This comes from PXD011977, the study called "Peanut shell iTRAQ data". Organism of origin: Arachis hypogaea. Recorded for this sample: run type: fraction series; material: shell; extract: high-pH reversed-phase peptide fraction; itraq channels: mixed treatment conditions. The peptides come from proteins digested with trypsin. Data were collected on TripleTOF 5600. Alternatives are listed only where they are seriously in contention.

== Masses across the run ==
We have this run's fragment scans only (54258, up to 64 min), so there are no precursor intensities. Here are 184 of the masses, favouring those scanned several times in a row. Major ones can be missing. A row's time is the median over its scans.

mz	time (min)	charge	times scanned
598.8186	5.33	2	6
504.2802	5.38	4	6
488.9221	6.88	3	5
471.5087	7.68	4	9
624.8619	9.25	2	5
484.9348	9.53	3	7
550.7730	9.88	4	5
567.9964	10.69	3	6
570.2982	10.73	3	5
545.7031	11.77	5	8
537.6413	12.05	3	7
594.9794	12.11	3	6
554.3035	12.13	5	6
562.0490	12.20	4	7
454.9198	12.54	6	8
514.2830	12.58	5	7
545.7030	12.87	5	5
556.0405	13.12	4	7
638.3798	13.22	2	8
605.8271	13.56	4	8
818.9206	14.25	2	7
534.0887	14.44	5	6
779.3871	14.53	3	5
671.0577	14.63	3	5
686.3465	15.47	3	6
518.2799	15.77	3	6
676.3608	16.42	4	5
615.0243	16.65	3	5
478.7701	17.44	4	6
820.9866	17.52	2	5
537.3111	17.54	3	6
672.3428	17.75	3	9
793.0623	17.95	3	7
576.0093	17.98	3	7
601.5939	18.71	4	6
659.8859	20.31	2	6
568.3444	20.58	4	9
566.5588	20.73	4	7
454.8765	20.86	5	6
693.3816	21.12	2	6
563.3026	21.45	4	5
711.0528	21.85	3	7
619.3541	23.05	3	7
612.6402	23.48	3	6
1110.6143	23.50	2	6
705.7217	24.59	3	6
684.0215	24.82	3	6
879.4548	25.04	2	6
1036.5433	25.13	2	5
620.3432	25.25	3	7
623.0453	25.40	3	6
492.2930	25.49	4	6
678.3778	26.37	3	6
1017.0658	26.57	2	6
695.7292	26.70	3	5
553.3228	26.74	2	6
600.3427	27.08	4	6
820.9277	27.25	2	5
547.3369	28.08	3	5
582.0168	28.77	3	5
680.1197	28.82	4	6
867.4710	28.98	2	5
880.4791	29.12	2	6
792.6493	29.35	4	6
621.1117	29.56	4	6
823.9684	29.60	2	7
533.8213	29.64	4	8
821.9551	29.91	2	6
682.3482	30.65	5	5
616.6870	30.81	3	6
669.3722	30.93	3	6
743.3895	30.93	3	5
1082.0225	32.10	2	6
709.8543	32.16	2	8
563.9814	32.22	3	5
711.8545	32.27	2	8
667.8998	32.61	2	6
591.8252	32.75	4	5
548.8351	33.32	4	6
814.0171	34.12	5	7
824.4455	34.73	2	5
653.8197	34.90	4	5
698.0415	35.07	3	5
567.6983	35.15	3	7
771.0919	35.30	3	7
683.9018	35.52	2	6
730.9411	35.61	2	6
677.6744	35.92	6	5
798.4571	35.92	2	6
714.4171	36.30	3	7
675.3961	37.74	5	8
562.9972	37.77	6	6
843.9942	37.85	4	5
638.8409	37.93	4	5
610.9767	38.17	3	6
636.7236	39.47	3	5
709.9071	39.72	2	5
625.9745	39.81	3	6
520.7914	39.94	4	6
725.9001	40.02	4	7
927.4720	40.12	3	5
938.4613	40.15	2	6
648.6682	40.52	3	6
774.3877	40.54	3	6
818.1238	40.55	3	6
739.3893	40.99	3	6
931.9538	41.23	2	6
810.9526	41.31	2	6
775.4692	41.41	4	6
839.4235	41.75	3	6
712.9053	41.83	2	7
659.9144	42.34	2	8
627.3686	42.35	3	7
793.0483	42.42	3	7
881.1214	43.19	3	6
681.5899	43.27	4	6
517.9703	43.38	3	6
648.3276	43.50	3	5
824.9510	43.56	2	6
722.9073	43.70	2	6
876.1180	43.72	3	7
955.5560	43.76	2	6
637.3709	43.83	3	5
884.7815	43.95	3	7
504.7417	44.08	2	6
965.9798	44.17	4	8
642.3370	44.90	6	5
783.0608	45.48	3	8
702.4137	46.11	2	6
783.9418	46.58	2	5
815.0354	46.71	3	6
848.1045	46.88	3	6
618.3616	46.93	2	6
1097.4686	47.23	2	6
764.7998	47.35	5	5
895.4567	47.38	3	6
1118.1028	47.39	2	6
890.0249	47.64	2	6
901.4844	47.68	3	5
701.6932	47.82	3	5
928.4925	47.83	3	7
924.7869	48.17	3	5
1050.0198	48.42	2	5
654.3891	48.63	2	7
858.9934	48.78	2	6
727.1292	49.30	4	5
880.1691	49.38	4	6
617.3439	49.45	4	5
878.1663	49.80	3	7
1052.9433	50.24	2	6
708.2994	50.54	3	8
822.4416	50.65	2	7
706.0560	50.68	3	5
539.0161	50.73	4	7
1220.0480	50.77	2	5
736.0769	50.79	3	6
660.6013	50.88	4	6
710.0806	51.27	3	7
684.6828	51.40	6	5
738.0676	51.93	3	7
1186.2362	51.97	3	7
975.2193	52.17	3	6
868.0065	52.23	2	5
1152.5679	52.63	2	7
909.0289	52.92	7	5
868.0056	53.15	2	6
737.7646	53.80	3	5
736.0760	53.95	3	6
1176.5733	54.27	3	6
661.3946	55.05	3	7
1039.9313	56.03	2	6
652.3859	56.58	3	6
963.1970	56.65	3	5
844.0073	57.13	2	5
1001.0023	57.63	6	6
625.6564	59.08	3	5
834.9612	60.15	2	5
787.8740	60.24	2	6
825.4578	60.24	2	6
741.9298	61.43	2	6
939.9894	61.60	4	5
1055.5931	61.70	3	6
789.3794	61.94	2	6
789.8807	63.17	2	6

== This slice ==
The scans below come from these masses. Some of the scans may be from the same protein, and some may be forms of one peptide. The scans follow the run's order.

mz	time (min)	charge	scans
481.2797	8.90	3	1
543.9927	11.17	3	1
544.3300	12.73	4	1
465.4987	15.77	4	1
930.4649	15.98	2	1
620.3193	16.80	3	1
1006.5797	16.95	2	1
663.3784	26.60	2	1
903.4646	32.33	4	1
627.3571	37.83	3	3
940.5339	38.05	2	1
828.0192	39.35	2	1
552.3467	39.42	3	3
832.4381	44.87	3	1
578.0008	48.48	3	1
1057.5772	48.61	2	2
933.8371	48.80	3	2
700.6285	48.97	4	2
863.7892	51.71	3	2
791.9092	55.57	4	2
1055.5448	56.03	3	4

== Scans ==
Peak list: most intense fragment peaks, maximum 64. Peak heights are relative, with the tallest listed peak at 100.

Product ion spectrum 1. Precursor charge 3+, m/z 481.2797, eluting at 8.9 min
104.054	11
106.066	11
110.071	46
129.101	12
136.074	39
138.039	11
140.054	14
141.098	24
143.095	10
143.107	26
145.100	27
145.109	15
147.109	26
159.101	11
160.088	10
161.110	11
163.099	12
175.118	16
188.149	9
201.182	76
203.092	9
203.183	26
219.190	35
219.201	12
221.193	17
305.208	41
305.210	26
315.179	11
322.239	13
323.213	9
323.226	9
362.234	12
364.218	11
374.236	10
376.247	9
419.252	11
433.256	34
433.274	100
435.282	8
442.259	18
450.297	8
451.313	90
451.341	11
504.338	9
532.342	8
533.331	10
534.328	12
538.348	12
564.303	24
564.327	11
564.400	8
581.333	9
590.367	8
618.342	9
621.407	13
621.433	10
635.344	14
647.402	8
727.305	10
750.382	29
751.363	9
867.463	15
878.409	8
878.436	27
Ions assigned: 451.313: y1; 564.400: y2; 621.433: y3; 433.274: b1; 564.303: b2; 635.344: b3; 750.382: b4; 878.436: b6; 104.054: immonium M; 305.210: intact tag
Best match: [+304.2054]-QMADAGIK[+304.2054] [99%]

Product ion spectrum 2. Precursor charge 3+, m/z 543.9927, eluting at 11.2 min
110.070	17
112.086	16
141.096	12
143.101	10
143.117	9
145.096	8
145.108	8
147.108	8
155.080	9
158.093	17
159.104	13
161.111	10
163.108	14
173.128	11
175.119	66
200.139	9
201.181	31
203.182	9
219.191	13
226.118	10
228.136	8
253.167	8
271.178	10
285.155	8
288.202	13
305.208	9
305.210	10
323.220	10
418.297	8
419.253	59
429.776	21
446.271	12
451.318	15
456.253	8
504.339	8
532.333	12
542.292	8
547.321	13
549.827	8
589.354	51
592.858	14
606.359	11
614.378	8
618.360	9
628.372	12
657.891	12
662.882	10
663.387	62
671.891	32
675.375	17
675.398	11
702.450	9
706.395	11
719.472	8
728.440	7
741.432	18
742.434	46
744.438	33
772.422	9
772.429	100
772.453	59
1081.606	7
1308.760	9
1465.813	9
Ions assigned: 175.119: y1; 288.202: y2; 446.271: y4; 547.321: y5; 618.360: y6; 675.375: y7; 772.429: y8; 549.827: y11^2; 606.359: y12^2; 419.253: b1; 532.333: b2; 589.354: b3; 702.450: b4; 429.776: b5^2; 592.858: b9^2; 628.372: b10^2; 671.891: b11^2; 728.440: b12^2; 158.093: y1-NH3; 271.178: y2-NH3; 456.253: y9-NH3^2; 1081.606: y11-NH3; 662.882: b11-H2O^2; 663.387: b11-NH3^2; 504.339: a2; 155.080: PG internal; 226.118: PGA internal; 112.086: immonium R-NH3; 305.210: intact tag
Best match: [+304.2054]-NLGLRPGATASIR [99%]

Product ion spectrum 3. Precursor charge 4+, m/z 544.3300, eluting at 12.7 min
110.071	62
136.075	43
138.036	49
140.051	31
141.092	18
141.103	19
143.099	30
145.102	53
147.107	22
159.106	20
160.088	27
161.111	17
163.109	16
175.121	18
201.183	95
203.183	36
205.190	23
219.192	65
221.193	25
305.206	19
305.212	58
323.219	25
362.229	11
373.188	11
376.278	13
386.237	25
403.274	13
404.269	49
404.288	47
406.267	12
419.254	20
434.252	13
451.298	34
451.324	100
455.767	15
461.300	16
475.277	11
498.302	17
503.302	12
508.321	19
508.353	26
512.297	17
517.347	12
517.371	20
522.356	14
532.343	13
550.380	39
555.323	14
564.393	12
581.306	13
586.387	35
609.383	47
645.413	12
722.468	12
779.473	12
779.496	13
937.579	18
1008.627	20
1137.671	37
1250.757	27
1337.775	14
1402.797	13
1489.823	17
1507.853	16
Ions assigned: 451.324: y1; 550.380: y2; 937.579: b3; 1008.627: b4; 1137.671: b5; 1250.757: b6; 1337.775: b7; 1507.853: b9-H2O; 305.212: intact tag
Best match: [+304.2054]-K[+304.2054]AEAEISTSVVK[+304.2054] [99%]

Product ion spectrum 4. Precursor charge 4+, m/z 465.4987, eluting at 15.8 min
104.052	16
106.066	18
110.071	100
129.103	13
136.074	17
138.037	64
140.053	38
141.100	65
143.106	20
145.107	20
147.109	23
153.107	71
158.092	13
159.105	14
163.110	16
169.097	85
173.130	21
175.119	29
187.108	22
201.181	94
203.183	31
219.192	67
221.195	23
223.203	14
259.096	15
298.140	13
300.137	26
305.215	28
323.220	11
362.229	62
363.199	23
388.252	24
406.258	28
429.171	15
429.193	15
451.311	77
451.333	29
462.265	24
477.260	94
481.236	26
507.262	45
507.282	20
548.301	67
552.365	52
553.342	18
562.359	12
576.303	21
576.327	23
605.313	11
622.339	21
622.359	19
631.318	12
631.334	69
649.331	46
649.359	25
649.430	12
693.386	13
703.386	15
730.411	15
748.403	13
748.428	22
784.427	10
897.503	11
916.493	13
Ions assigned: 451.311: y1; 552.365: y2; 362.229: b1; 477.260: b2; 548.301: b3; 649.331: b4; 748.403: b5; 916.493: b7; 631.334: b4-H2O; 730.411: b5-H2O; 104.052: immonium M
Best match: [+304.2054]-GN[+0.9840]ATVPAMEMTK[+304.2054] [99%]

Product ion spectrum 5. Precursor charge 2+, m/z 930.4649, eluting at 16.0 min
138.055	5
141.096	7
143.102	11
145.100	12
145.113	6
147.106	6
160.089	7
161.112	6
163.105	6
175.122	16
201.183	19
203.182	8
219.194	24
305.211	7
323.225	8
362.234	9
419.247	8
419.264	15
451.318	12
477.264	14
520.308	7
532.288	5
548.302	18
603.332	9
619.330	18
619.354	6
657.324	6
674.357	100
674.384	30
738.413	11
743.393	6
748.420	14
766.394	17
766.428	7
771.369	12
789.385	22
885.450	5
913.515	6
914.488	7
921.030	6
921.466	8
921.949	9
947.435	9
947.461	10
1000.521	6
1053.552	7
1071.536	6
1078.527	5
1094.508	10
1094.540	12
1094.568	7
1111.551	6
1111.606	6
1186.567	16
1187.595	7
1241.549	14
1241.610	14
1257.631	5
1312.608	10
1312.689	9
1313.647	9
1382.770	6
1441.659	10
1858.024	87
Ions assigned: 175.122: y1; 532.288: y5; 603.332: y6; 674.357: y7; 789.385: y8; 947.461: y10; 1094.508: y11; 1241.610: y12; 1312.608: y13; 1441.659: y14; 548.302: b2; 619.330: b3; 766.394: b4; 1000.521: b6; 1071.536: b7; 1186.567: b8; 657.324: y7-NH3; 771.369: y8-H2O; 520.308: a2; 738.413: a4; 921.466: parent-H2O^2; 921.949: parent-NH3^2; 305.211: intact tag
Best match: [+304.2054]-NEAFFSAN[+0.9840]AAAQASR [99%]

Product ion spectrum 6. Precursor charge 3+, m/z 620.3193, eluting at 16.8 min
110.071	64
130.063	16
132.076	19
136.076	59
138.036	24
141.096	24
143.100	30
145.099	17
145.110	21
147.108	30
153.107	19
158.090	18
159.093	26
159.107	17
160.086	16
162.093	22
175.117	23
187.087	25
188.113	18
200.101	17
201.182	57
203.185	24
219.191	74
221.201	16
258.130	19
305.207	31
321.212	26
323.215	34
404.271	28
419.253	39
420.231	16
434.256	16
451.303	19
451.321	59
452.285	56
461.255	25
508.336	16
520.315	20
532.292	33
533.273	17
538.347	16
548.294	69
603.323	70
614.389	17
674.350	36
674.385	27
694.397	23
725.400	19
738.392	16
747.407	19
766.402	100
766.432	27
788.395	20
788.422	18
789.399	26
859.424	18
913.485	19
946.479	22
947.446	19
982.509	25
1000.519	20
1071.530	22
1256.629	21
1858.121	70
Against scan 5, this peptide measures about 0.98 Da lighter. Recurring here: scan 5's b2, b4, b6, b7, y1, y5, y6 and y7. Moved by the same mass: that scan's y8 to 788.395, y10 to 946.479.
Ions assigned: 175.117: y1; 461.255: y4; 532.292: y5; 603.323: y6; 674.350: y7; 788.395: y8; 859.424: y9; 946.479: y10; 419.253: b1; 548.294: b2; 766.402: b4; 913.485: b5; 1000.519: b6; 1071.530: b7; 1256.629: b9; 158.090: y1-NH3; 258.130: y5-NH3^2; 982.509: b6-H2O
Best match: [+304.2054]-NEAFFSANAAAQASR [99%]

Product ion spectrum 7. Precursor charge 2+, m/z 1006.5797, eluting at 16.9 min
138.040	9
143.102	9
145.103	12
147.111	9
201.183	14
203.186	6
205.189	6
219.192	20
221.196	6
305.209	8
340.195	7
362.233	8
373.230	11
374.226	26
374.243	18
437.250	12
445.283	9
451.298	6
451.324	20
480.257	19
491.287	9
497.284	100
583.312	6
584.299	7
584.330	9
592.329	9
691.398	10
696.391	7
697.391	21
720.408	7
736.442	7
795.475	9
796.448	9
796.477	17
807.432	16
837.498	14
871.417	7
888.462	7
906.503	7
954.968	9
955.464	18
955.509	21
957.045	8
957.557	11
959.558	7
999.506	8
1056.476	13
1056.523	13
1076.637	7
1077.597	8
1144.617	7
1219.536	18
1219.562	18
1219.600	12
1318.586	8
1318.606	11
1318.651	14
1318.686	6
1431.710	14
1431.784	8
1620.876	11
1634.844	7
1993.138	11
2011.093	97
Ions assigned: 451.324: y1; 736.442: y4; 837.498: y5; 362.233: b1; 592.329: b3; 888.462: b6-H2O
Best match: [+304.2054]-GETQSVAVVTLGDK[+304.2054] [90%]

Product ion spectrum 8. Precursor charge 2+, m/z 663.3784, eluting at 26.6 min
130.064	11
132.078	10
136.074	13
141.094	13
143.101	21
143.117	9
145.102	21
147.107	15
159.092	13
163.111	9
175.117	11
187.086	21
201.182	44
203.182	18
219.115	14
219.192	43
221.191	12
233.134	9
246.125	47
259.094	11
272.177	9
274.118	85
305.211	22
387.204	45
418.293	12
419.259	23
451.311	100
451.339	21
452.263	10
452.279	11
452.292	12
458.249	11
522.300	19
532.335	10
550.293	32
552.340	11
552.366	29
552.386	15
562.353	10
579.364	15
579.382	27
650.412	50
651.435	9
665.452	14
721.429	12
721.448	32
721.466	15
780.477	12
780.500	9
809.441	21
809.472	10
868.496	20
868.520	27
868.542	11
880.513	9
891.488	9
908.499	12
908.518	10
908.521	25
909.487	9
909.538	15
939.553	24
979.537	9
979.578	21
Ions assigned: 451.311: y1; 579.382: y2; 650.412: y3; 721.448: y4; 868.520: y5; 939.553: y6; 274.118: b2; 387.204: b3; 562.353: y2-NH3; 246.125: a2; 159.092: immonium W; 305.211: intact tag
Best match: SWLAFAAQK[+304.2054] [99%]

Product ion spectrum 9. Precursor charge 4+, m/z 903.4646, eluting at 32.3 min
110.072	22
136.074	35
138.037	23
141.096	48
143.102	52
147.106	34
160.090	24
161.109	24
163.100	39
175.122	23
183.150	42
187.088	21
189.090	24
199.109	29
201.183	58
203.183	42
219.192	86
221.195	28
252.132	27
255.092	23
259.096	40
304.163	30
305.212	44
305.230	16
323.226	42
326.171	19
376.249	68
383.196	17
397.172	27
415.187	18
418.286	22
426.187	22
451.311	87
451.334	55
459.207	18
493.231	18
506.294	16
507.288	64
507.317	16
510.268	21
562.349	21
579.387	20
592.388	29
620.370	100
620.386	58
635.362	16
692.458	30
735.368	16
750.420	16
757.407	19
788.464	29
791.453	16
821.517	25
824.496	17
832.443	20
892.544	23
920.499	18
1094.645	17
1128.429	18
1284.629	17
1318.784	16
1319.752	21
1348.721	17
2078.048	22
Ions assigned: 451.311: y1; 579.387: y2; 692.458: y3; 821.517: y4; 892.544: y5; 376.249: b1; 507.288: b2; 620.370: b3; 788.464: b5; 562.349: y2-NH3; 592.388: a3; 326.171: PID internal; 305.212: intact tag
Best match: [+304.2054]-AMLPATESENSNSQPTSELPIDTAELQK[+304.2054] at M+1 [55%]; [+304.2054]-AMLPATESEN[+0.9840]SNSQPTSELPIDTAELQK[+304.2054] [15%]; [+304.2054]-AMLPATESENSN[+0.9840]SQPTSELPIDTAELQK[+304.2054] [15%]

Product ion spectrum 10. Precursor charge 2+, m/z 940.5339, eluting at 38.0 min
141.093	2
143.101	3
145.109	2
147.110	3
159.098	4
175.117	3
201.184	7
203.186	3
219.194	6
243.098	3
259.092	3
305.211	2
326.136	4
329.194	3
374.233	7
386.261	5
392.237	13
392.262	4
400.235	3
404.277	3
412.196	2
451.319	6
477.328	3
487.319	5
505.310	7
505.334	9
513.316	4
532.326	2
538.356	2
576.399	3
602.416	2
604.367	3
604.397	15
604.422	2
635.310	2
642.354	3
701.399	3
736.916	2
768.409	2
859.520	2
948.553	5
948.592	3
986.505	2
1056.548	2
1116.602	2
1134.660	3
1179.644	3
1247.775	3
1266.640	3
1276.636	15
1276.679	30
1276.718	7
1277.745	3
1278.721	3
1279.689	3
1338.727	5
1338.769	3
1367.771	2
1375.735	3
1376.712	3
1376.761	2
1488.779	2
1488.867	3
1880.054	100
Ions assigned: 175.117: y1; 329.194: y3; 400.235: y4; 513.316: y5; 642.354: y6; 1276.679: y12; 1375.735: y13; 505.334: b2; 604.397: b3; 1367.771: b10; 487.319: b2-H2O; 477.328: a2; 576.399: a3; 1880.054: parent
Best match: [+304.2054]-SIVPYGAFVEIAPGR [99%]

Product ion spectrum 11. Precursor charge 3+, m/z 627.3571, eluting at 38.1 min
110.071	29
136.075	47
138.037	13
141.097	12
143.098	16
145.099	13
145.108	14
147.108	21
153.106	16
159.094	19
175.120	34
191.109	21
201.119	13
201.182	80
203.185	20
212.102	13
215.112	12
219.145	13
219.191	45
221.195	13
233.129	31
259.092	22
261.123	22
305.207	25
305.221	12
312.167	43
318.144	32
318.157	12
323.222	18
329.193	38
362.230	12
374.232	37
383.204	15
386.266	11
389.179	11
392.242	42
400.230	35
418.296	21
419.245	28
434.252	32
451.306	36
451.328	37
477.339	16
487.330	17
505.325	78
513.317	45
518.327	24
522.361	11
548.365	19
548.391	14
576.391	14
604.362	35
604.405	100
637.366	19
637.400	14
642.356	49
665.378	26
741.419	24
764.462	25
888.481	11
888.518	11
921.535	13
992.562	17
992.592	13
Same neutral mass as scan 10, in a different charge state and at about the same time. Recurring here: that scan's b2, b3, y1, y3, y4, y5 and y6.
Ions assigned: 175.120: y1; 329.193: y3; 400.230: y4; 513.317: y5; 642.356: y6; 741.419: y7; 888.481: y8; 392.242: b1; 505.325: b2; 604.405: b3; 921.535: b6; 992.562: b7; 215.112: y2-NH3; 312.167: y3-NH3; 383.204: y4-NH3; 477.339: a2; 576.391: a3; 318.144: PYG internal; 389.179: PYGA internal; 136.075: immonium Y
Best match: [+304.2054]-SIVPYGAFVEIAPGR [99%]

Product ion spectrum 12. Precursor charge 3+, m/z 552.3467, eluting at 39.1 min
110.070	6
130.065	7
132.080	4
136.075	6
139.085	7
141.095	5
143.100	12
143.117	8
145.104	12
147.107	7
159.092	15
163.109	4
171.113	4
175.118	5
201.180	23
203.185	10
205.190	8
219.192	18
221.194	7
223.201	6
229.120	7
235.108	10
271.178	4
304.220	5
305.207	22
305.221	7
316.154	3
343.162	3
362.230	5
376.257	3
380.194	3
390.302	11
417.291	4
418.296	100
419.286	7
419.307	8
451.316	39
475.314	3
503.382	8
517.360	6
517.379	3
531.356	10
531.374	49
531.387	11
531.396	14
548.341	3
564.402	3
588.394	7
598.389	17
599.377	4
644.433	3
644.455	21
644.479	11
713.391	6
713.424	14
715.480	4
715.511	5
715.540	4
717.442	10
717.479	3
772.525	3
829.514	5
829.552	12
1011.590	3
Ions assigned: 451.316: y1; 598.389: y2; 713.424: y3; 1011.590: y7; 418.296: b1; 531.387: b2; 644.455: b3; 715.511: b4; 772.525: b5; 829.552: b6; 390.302: a1; 503.382: a2; 343.162: GGLD internal
Best match: [+304.2054]-LILAGGLDFK[+304.2054] [99%]

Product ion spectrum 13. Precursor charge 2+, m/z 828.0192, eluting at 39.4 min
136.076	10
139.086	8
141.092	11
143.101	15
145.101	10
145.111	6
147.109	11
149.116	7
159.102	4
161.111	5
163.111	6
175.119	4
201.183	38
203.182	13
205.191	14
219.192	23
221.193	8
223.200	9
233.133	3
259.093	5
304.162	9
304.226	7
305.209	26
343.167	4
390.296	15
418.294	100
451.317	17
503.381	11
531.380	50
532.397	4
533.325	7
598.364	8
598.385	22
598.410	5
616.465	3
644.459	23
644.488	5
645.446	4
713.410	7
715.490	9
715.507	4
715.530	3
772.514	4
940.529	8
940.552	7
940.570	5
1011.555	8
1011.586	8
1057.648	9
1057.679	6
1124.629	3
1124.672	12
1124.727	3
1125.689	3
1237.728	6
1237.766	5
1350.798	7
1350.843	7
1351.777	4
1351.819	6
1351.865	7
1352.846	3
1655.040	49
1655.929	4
Same neutral mass as scan 12, in a different charge state and at about the same time. Recurring here: scan 12's b2, b3, b4, b5, y1, y2, y3 and y7.
Ions assigned: 451.317: y1; 598.385: y2; 713.410: y3; 940.529: y6; 1011.586: y7; 1124.672: y8; 1237.728: y9; 418.294: b1; 531.380: b2; 644.459: b3; 715.507: b4; 772.514: b5; 1057.648: b8; 390.296: a1; 503.381: a2; 616.465: a3; 305.209: intact tag
Best match: [+304.2054]-LILAGGLDFK[+304.2054] [99%]

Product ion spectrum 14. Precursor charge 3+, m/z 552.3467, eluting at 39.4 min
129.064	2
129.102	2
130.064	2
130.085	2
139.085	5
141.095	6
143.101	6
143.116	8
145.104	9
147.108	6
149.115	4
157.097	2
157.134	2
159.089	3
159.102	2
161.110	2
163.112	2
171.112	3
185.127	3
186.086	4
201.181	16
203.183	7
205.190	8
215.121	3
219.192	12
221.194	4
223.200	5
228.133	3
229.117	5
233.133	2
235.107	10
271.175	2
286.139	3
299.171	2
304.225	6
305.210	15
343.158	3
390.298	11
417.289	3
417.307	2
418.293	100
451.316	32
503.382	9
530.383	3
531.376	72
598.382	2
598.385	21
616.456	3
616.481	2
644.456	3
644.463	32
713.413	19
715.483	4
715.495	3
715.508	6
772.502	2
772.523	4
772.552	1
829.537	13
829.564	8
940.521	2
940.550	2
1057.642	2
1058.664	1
Same precursor as scan 12 and at about the same time. Shared peaks include that scan's b2, b3, b4, b5, b6, y1, y2 and y3.
Ions assigned: 451.316: y1; 598.385: y2; 713.413: y3; 940.550: y6; 418.293: b1; 531.376: b2; 644.463: b3; 715.508: b4; 772.523: b5; 829.537: b6; 1057.642: b8; 390.298: a1; 503.382: a2; 616.481: a3; 129.064: AG internal; 143.116: GL-CO internal; 157.134: LA-CO internal; 171.112: GL internal; 185.127: LA internal; 186.086: AGG internal; 228.133: GGL internal; 229.117: LD internal; 286.139: GLD internal; 299.171: LAGG internal; 343.158: GGLD internal; 305.210: intact tag
Best match: [+304.2054]-LILAGGLDFK[+304.2054] [99%]

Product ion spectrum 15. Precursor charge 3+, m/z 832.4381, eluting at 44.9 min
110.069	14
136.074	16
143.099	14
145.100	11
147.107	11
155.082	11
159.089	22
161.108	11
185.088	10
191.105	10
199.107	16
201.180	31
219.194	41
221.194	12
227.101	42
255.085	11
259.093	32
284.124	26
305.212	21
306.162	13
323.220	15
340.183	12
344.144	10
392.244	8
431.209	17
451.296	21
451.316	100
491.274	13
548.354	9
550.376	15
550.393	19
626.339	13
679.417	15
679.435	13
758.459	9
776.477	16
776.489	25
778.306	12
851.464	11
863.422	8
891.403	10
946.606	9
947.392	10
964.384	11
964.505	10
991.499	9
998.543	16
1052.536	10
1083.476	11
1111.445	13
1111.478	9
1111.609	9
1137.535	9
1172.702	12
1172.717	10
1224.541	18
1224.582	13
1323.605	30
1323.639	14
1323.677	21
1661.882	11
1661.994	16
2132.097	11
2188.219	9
Ions assigned: 451.316: y1; 550.393: y2; 679.435: y3; 776.477: y4; 946.606: y6; 1172.702: y8; 964.384: b7; 1111.478: b8; 1224.541: b9; 1323.605: b10; 758.459: y4-H2O; 306.162: a2; 1083.476: a8; 284.124: GPE internal; 110.069: immonium H; 136.074: immonium Y; 159.089: immonium W; 305.212: intact tag
Best match: WFDTNYHFIVPELGPEVK[+304.2054] [99%]

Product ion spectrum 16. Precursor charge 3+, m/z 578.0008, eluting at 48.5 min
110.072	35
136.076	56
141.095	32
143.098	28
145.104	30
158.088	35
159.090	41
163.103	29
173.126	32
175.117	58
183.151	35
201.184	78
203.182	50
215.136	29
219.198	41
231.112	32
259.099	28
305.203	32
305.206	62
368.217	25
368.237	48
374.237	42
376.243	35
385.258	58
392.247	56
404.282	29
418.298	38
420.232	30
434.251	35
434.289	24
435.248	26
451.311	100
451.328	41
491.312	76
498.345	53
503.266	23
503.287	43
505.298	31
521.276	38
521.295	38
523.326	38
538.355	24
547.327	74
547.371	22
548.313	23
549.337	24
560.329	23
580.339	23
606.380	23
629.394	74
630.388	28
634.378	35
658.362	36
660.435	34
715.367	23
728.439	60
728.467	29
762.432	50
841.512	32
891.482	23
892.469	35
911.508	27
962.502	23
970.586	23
Ions assigned: 175.117: y1; 385.258: y3; 498.345: y4; 629.394: y5; 728.439: y6; 970.586: y8; 434.251: b1; 521.295: b2; 634.378: b3; 762.432: b4; 891.482: b5; 368.237: y3-NH3; 503.287: b2-H2O; 606.380: a3
Best match: [+304.2054]-ESLQELVMLPLR [99%]

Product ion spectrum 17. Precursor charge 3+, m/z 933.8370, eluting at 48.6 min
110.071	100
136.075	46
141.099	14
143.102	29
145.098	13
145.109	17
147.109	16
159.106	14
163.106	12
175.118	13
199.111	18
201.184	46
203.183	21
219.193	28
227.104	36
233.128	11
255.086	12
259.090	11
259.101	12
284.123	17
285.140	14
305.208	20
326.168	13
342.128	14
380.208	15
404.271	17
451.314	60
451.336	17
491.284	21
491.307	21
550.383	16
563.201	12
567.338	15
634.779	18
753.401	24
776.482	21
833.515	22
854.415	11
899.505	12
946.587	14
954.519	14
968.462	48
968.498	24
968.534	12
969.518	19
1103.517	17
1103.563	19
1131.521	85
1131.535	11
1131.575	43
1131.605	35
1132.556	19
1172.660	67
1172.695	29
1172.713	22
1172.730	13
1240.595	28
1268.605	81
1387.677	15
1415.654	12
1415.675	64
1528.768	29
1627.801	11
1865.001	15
Relative to scan 15, this peptide measures about 304.20 Da heavier. The peaks in common include scan 15's y1, y2, y4, y6 and y8. Shifted by that mass: scan 15's b7 to 1268.605, b8 to 1415.675, b9 to 1528.768, b10 to 1627.801.
Ions assigned: 451.314: y1; 550.383: y2; 776.482: y4; 833.515: y5; 946.587: y6; 1172.695: y8; 491.284: b1; 753.401: b3; 968.462: b5; 1131.535: b6; 1268.605: b7; 1415.675: b8; 1528.768: b9; 1627.801: b10; 854.415: b11-NH3^2; 1387.677: a8; 284.123: GPE internal; 110.071: immonium H; 136.075: immonium Y
Best match: [+304.2054]-WFDTNYHFIVPELGPEVK[+304.2054] [99%]

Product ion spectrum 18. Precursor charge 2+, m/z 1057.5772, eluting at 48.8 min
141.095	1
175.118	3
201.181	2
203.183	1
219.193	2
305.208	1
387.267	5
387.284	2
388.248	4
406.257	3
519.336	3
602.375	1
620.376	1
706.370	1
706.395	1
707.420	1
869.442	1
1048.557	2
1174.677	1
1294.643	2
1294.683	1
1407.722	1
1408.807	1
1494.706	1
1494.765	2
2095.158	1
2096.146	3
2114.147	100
Ions assigned: 175.118: y1; 387.267: y3; 706.395: y6; 869.442: y7; 1294.643: y12; 1407.722: y13; 1494.765: y14; 406.257: b1; 519.336: b2; 620.376: b3; 707.420: b4; 1174.677: b9; 602.375: b3-H2O; 1048.557: parent-H2O^2; 305.208: intact tag
Best match: [+304.2054]-TLTSLN[-17.0265]GVTAYGFDLVR [70%]

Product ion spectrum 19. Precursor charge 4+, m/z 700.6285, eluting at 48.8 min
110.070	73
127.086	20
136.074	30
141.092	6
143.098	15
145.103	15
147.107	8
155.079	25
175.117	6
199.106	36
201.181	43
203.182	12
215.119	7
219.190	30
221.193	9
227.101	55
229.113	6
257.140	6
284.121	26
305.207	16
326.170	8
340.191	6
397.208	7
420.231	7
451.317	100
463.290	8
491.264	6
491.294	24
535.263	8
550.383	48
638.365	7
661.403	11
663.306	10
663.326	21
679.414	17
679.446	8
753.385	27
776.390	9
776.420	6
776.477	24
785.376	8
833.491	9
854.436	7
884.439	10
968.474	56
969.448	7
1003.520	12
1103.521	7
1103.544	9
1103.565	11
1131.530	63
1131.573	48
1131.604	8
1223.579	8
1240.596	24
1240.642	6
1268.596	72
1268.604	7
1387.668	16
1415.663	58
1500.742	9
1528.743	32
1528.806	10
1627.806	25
The same neutral mass as scan 17, in a different charge state and at about the same time. Shared peaks include scan 17's b6, b7, b8, b9, b10, y1, y2 and y4.
Ions assigned: 451.317: y1; 550.383: y2; 776.477: y4; 833.491: y5; 491.294: b1; 638.365: b2; 753.385: b3; 854.436: b4; 968.474: b5; 1131.530: b6; 1268.596: b7; 1415.663: b8; 1528.743: b9; 1627.806: b10; 1003.520: b14-H2O^2; 463.290: a1; 1103.544: a6; 1240.596: a7; 1387.668: a8; 1500.742: a9; 127.086: GP-CO internal; 155.079: GP internal; 199.106: PE-CO internal; 227.101: PE internal; 284.121: GPE internal; 326.170: VPE internal; 397.208: PELG internal; 110.070: immonium H; 136.074: immonium Y
Best match: [+304.2054]-WFDTNYHFIVPELGPEVK[+304.2054] [99%]

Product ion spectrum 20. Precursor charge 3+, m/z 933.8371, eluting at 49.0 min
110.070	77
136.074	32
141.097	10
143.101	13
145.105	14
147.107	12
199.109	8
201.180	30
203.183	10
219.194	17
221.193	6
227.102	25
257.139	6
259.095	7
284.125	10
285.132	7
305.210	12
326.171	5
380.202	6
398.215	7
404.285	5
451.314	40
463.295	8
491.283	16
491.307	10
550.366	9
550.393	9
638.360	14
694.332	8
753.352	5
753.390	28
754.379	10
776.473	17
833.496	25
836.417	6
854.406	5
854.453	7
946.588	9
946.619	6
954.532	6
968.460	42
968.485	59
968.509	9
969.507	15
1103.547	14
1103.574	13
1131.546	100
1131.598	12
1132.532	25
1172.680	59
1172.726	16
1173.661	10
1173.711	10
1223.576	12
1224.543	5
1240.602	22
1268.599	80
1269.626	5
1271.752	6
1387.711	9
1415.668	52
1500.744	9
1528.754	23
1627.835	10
Same precursor as scan 17 and at about the same time. Recurring here: scan 17's b9, b10, y1, y2, y4, y5, y6 and y8.
Ions assigned: 451.314: y1; 550.393: y2; 776.473: y4; 833.496: y5; 946.588: y6; 1172.680: y8; 1271.752: y9; 491.283: b1; 638.360: b2; 753.390: b3; 968.485: b5; 1131.546: b6; 1268.599: b7; 1415.668: b8; 1528.754: b9; 1627.835: b10; 836.417: b4-H2O; 463.295: a1; 1103.547: a6; 1240.602: a7; 199.109: PE-CO internal; 227.102: PE internal; 257.139: HF-CO internal; 284.125: GPE internal; 285.132: HF internal; 326.171: VPE internal; 398.215: HFI internal; 110.070: immonium H; 136.074: immonium Y; 305.210: intact tag
Best match: [+304.2054]-WFDTNYHFIVPELGPEVK[+304.2054] [99%]

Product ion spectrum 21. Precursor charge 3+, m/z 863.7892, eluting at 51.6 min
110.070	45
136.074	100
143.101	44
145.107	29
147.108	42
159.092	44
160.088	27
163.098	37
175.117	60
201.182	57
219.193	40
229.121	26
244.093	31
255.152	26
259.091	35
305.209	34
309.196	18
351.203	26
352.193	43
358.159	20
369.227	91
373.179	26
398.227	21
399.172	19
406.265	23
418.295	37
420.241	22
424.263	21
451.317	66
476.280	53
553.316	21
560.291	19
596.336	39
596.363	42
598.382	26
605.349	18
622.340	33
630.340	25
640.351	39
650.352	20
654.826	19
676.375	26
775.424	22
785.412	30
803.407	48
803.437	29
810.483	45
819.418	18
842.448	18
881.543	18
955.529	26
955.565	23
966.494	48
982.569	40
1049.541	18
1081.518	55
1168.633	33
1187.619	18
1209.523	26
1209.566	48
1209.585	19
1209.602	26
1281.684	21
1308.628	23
Ions assigned: 175.117: y1; 369.227: y3; 596.363: y6; 810.483: y8; 982.569: y10; 1168.633: y12; 406.265: b1; 640.351: b3; 803.437: b4; 966.494: b5; 1081.518: b6; 1209.566: b7; 1308.628: b8; 352.193: y3-NH3; 622.340: b3-H2O; 785.412: b4-H2O; 136.074: immonium Y
Best match: [+304.2054]-TFSYYDQVLDATATLGAVPPR [99%]

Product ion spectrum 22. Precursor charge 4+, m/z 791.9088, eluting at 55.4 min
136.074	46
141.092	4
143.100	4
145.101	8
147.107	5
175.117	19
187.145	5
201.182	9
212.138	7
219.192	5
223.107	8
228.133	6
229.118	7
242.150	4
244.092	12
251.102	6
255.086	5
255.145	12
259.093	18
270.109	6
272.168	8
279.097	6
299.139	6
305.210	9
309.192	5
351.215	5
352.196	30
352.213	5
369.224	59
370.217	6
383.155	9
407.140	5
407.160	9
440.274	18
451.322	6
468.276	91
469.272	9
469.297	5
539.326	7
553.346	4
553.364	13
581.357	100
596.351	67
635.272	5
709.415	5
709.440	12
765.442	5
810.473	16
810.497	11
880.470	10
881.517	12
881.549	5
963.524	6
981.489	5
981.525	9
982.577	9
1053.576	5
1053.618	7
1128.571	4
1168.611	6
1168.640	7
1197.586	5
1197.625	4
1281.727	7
Relative to scan 21, the neutral mass is about 575.26 Da heavier. Recurring here: that scan's y1, y3, y6, y8, y10 and y12. Shifted by that mass: that scan's b1 to 981.525 (b6 here).
Ions assigned: 175.117: y1; 272.168: y2; 369.224: y3; 539.326: y5; 596.351: y6; 709.440: y7; 810.473: y8; 881.517: y9; 982.577: y10; 1053.618: y11; 1168.640: y12; 1281.727: y13; 468.276: b1; 581.357: b2; 765.442: b4; 880.470: b5; 981.525: b6; 1128.571: b7; 255.145: y2-NH3; 351.215: y3-H2O; 352.196: y3-NH3; 963.524: b6-H2O; 1197.625: b8-H2O; 440.274: a1; 553.364: a2; 223.107: SY-CO internal; 228.133: QV internal; 229.118: LD internal; 242.150: LGA internal; 244.092: DQ internal; 251.102: SY internal; 279.097: YD internal; 136.074: immonium Y; 305.210: intact tag
Best match: [+304.2054]-YIPSN[+0.9840]TFSYYDQVLDATATLGAVPPR [98%]

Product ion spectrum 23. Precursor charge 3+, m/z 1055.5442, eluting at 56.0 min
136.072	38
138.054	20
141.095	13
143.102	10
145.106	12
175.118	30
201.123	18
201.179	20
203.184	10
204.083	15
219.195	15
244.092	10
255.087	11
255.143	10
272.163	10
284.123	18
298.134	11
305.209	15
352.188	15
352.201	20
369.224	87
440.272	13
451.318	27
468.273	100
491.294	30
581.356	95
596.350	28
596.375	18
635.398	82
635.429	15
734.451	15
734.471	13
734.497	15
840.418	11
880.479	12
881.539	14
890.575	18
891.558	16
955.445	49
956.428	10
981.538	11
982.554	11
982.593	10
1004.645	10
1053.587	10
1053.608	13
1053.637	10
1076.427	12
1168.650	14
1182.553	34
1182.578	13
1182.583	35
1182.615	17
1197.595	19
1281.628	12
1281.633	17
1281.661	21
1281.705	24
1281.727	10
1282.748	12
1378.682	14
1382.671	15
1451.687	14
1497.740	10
Same neutral mass as scan 22, in a different charge state. Recurring here: scan 22's b5, b6, y1, y3, y6, y11, y12 and y13.
Ions assigned: 175.118: y1; 369.224: y3; 596.350: y6; 982.554: y10; 1053.608: y11; 1168.650: y12; 1281.705: y13; 468.273: b1; 581.356: b2; 880.479: b5; 981.538: b6; 1378.682: b9; 255.143: y2-NH3; 352.201: y3-NH3; 1197.595: b8-H2O; 440.272: a1
Best match: [+304.2054]-YIPSN[+0.9840]TFSYYDQVLDATATLGAVPPR [85%]

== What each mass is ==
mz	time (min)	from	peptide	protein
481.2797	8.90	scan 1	[+304.2054]-QMADAGIK[+304.2054]	5-methyltetrahydropteroyltriglutamate--homocysteine S-methyltransferase (A0A445CSG3)
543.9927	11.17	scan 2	[+304.2054]-NLGLRPGATASIR	MI domain-containing protein (A0A445EN38)
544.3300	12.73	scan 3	[+304.2054]-K[+304.2054]AEAEISTSVVK[+304.2054]	AAA+ ATPase domain-containing protein (A0A445D6C5)
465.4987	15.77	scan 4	[+304.2054]-GN[+0.9840]ATVPAMEMTK[+304.2054]	5-methyltetrahydropteroyltriglutamate--homocysteine S-methyltransferase (A0A445CSG3)
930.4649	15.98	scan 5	[+304.2054]-NEAFFSAN[+0.9840]AAAQASR	5-methyltetrahydropteroyltriglutamate--homocysteine S-methyltransferase (A0A445CSG3)
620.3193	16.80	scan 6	[+304.2054]-NEAFFSANAAAQASR	5-methyltetrahydropteroyltriglutamate--homocysteine S-methyltransferase (A0A445CSG3)
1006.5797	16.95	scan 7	[+304.2054]-GETQSVAVVTLGDK[+304.2054]	polyribonucleotide nucleotidyltransferase (A0A445CS80)
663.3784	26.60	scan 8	SWLAFAAQK[+304.2054]	5-methyltetrahydropteroyltriglutamate--homocysteine S-methyltransferase (A0A445CSG3)
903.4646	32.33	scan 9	[+304.2054]-AMLPATESENSNSQPTSELPIDTAELQK[+304.2054] at M+1 (uncertain)	polyribonucleotide nucleotidyltransferase (A0A445CS80)
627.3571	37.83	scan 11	[+304.2054]-SIVPYGAFVEIAPGR	polyribonucleotide nucleotidyltransferase (A0A445CS80)
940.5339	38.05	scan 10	[+304.2054]-SIVPYGAFVEIAPGR	polyribonucleotide nucleotidyltransferase (A0A445CS80)
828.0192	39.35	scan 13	[+304.2054]-LILAGGLDFK[+304.2054]	MI domain-containing protein (A0A445EN38)
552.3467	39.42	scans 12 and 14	[+304.2054]-LILAGGLDFK[+304.2054]	MI domain-containing protein (A0A445EN38)
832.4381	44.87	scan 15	WFDTNYHFIVPELGPEVK[+304.2054]	5-methyltetrahydropteroyltriglutamate--homocysteine S-methyltransferase (A0A445CSG3)
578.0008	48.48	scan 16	[+304.2054]-ESLQELVMLPLR	AAA+ ATPase domain-containing protein (A0A445D6C5)
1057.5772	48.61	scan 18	[+304.2054]-TLTSLN[-17.0265]GVTAYGFDLVR (uncertain)	5-methyltetrahydropteroyltriglutamate--homocysteine S-methyltransferase (A0A445CSG3), if the peptide is right
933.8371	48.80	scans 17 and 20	[+304.2054]-WFDTNYHFIVPELGPEVK[+304.2054]	5-methyltetrahydropteroyltriglutamate--homocysteine S-methyltransferase (A0A445CSG3)
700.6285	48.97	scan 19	[+304.2054]-WFDTNYHFIVPELGPEVK[+304.2054]	5-methyltetrahydropteroyltriglutamate--homocysteine S-methyltransferase (A0A445CSG3)
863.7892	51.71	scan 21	[+304.2054]-TFSYYDQVLDATATLGAVPPR	5-methyltetrahydropteroyltriglutamate--homocysteine S-methyltransferase (A0A445CSG3)
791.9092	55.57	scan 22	[+304.2054]-YIPSN[+0.9840]TFSYYDQVLDATATLGAVPPR	5-methyltetrahydropteroyltriglutamate--homocysteine S-methyltransferase (A0A445CSG3)
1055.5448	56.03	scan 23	[+304.2054]-YIPSN[+0.9840]TFSYYDQVLDATATLGAVPPR	5-methyltetrahydropteroyltriglutamate--homocysteine S-methyltransferase (A0A445CSG3)

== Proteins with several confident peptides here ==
- Scans 1, 4, 5, 6, 8, 15, 17, 19, 20, 21, 22 and 23: 7 peptides of 5-methyltetrahydropteroyltriglutamate--homocysteine S-methyltransferase (Ahy_A06g029153, A0A445CSG3). These scans cover residues 48-81, 100-129, 349-357 and 373-387 of its 763 residues. Scan 18 may belong here too.
- Scans 2, 12, 13 and 14: 2 peptides of MI domain-containing protein (Ahy_A01g001384, A0A445EN38). These scans cover residues 473-485 and 742-751 of its 801 residues.
- Scans 3 and 16: 2 peptides of AAA+ ATPase domain-containing protein (Ahy_A05g024677, A0A445D6C5). These scans cover residues 503-514 and 563-574 of its 862 residues.
- Scans 7, 9, 10 and 11: 3 peptides of polyribonucleotide nucleotidyltransferase (Ahy_A06g029041, A0A445CS80). These scans cover residues 479-492, 773-787 and 833-860 of its 955 residues.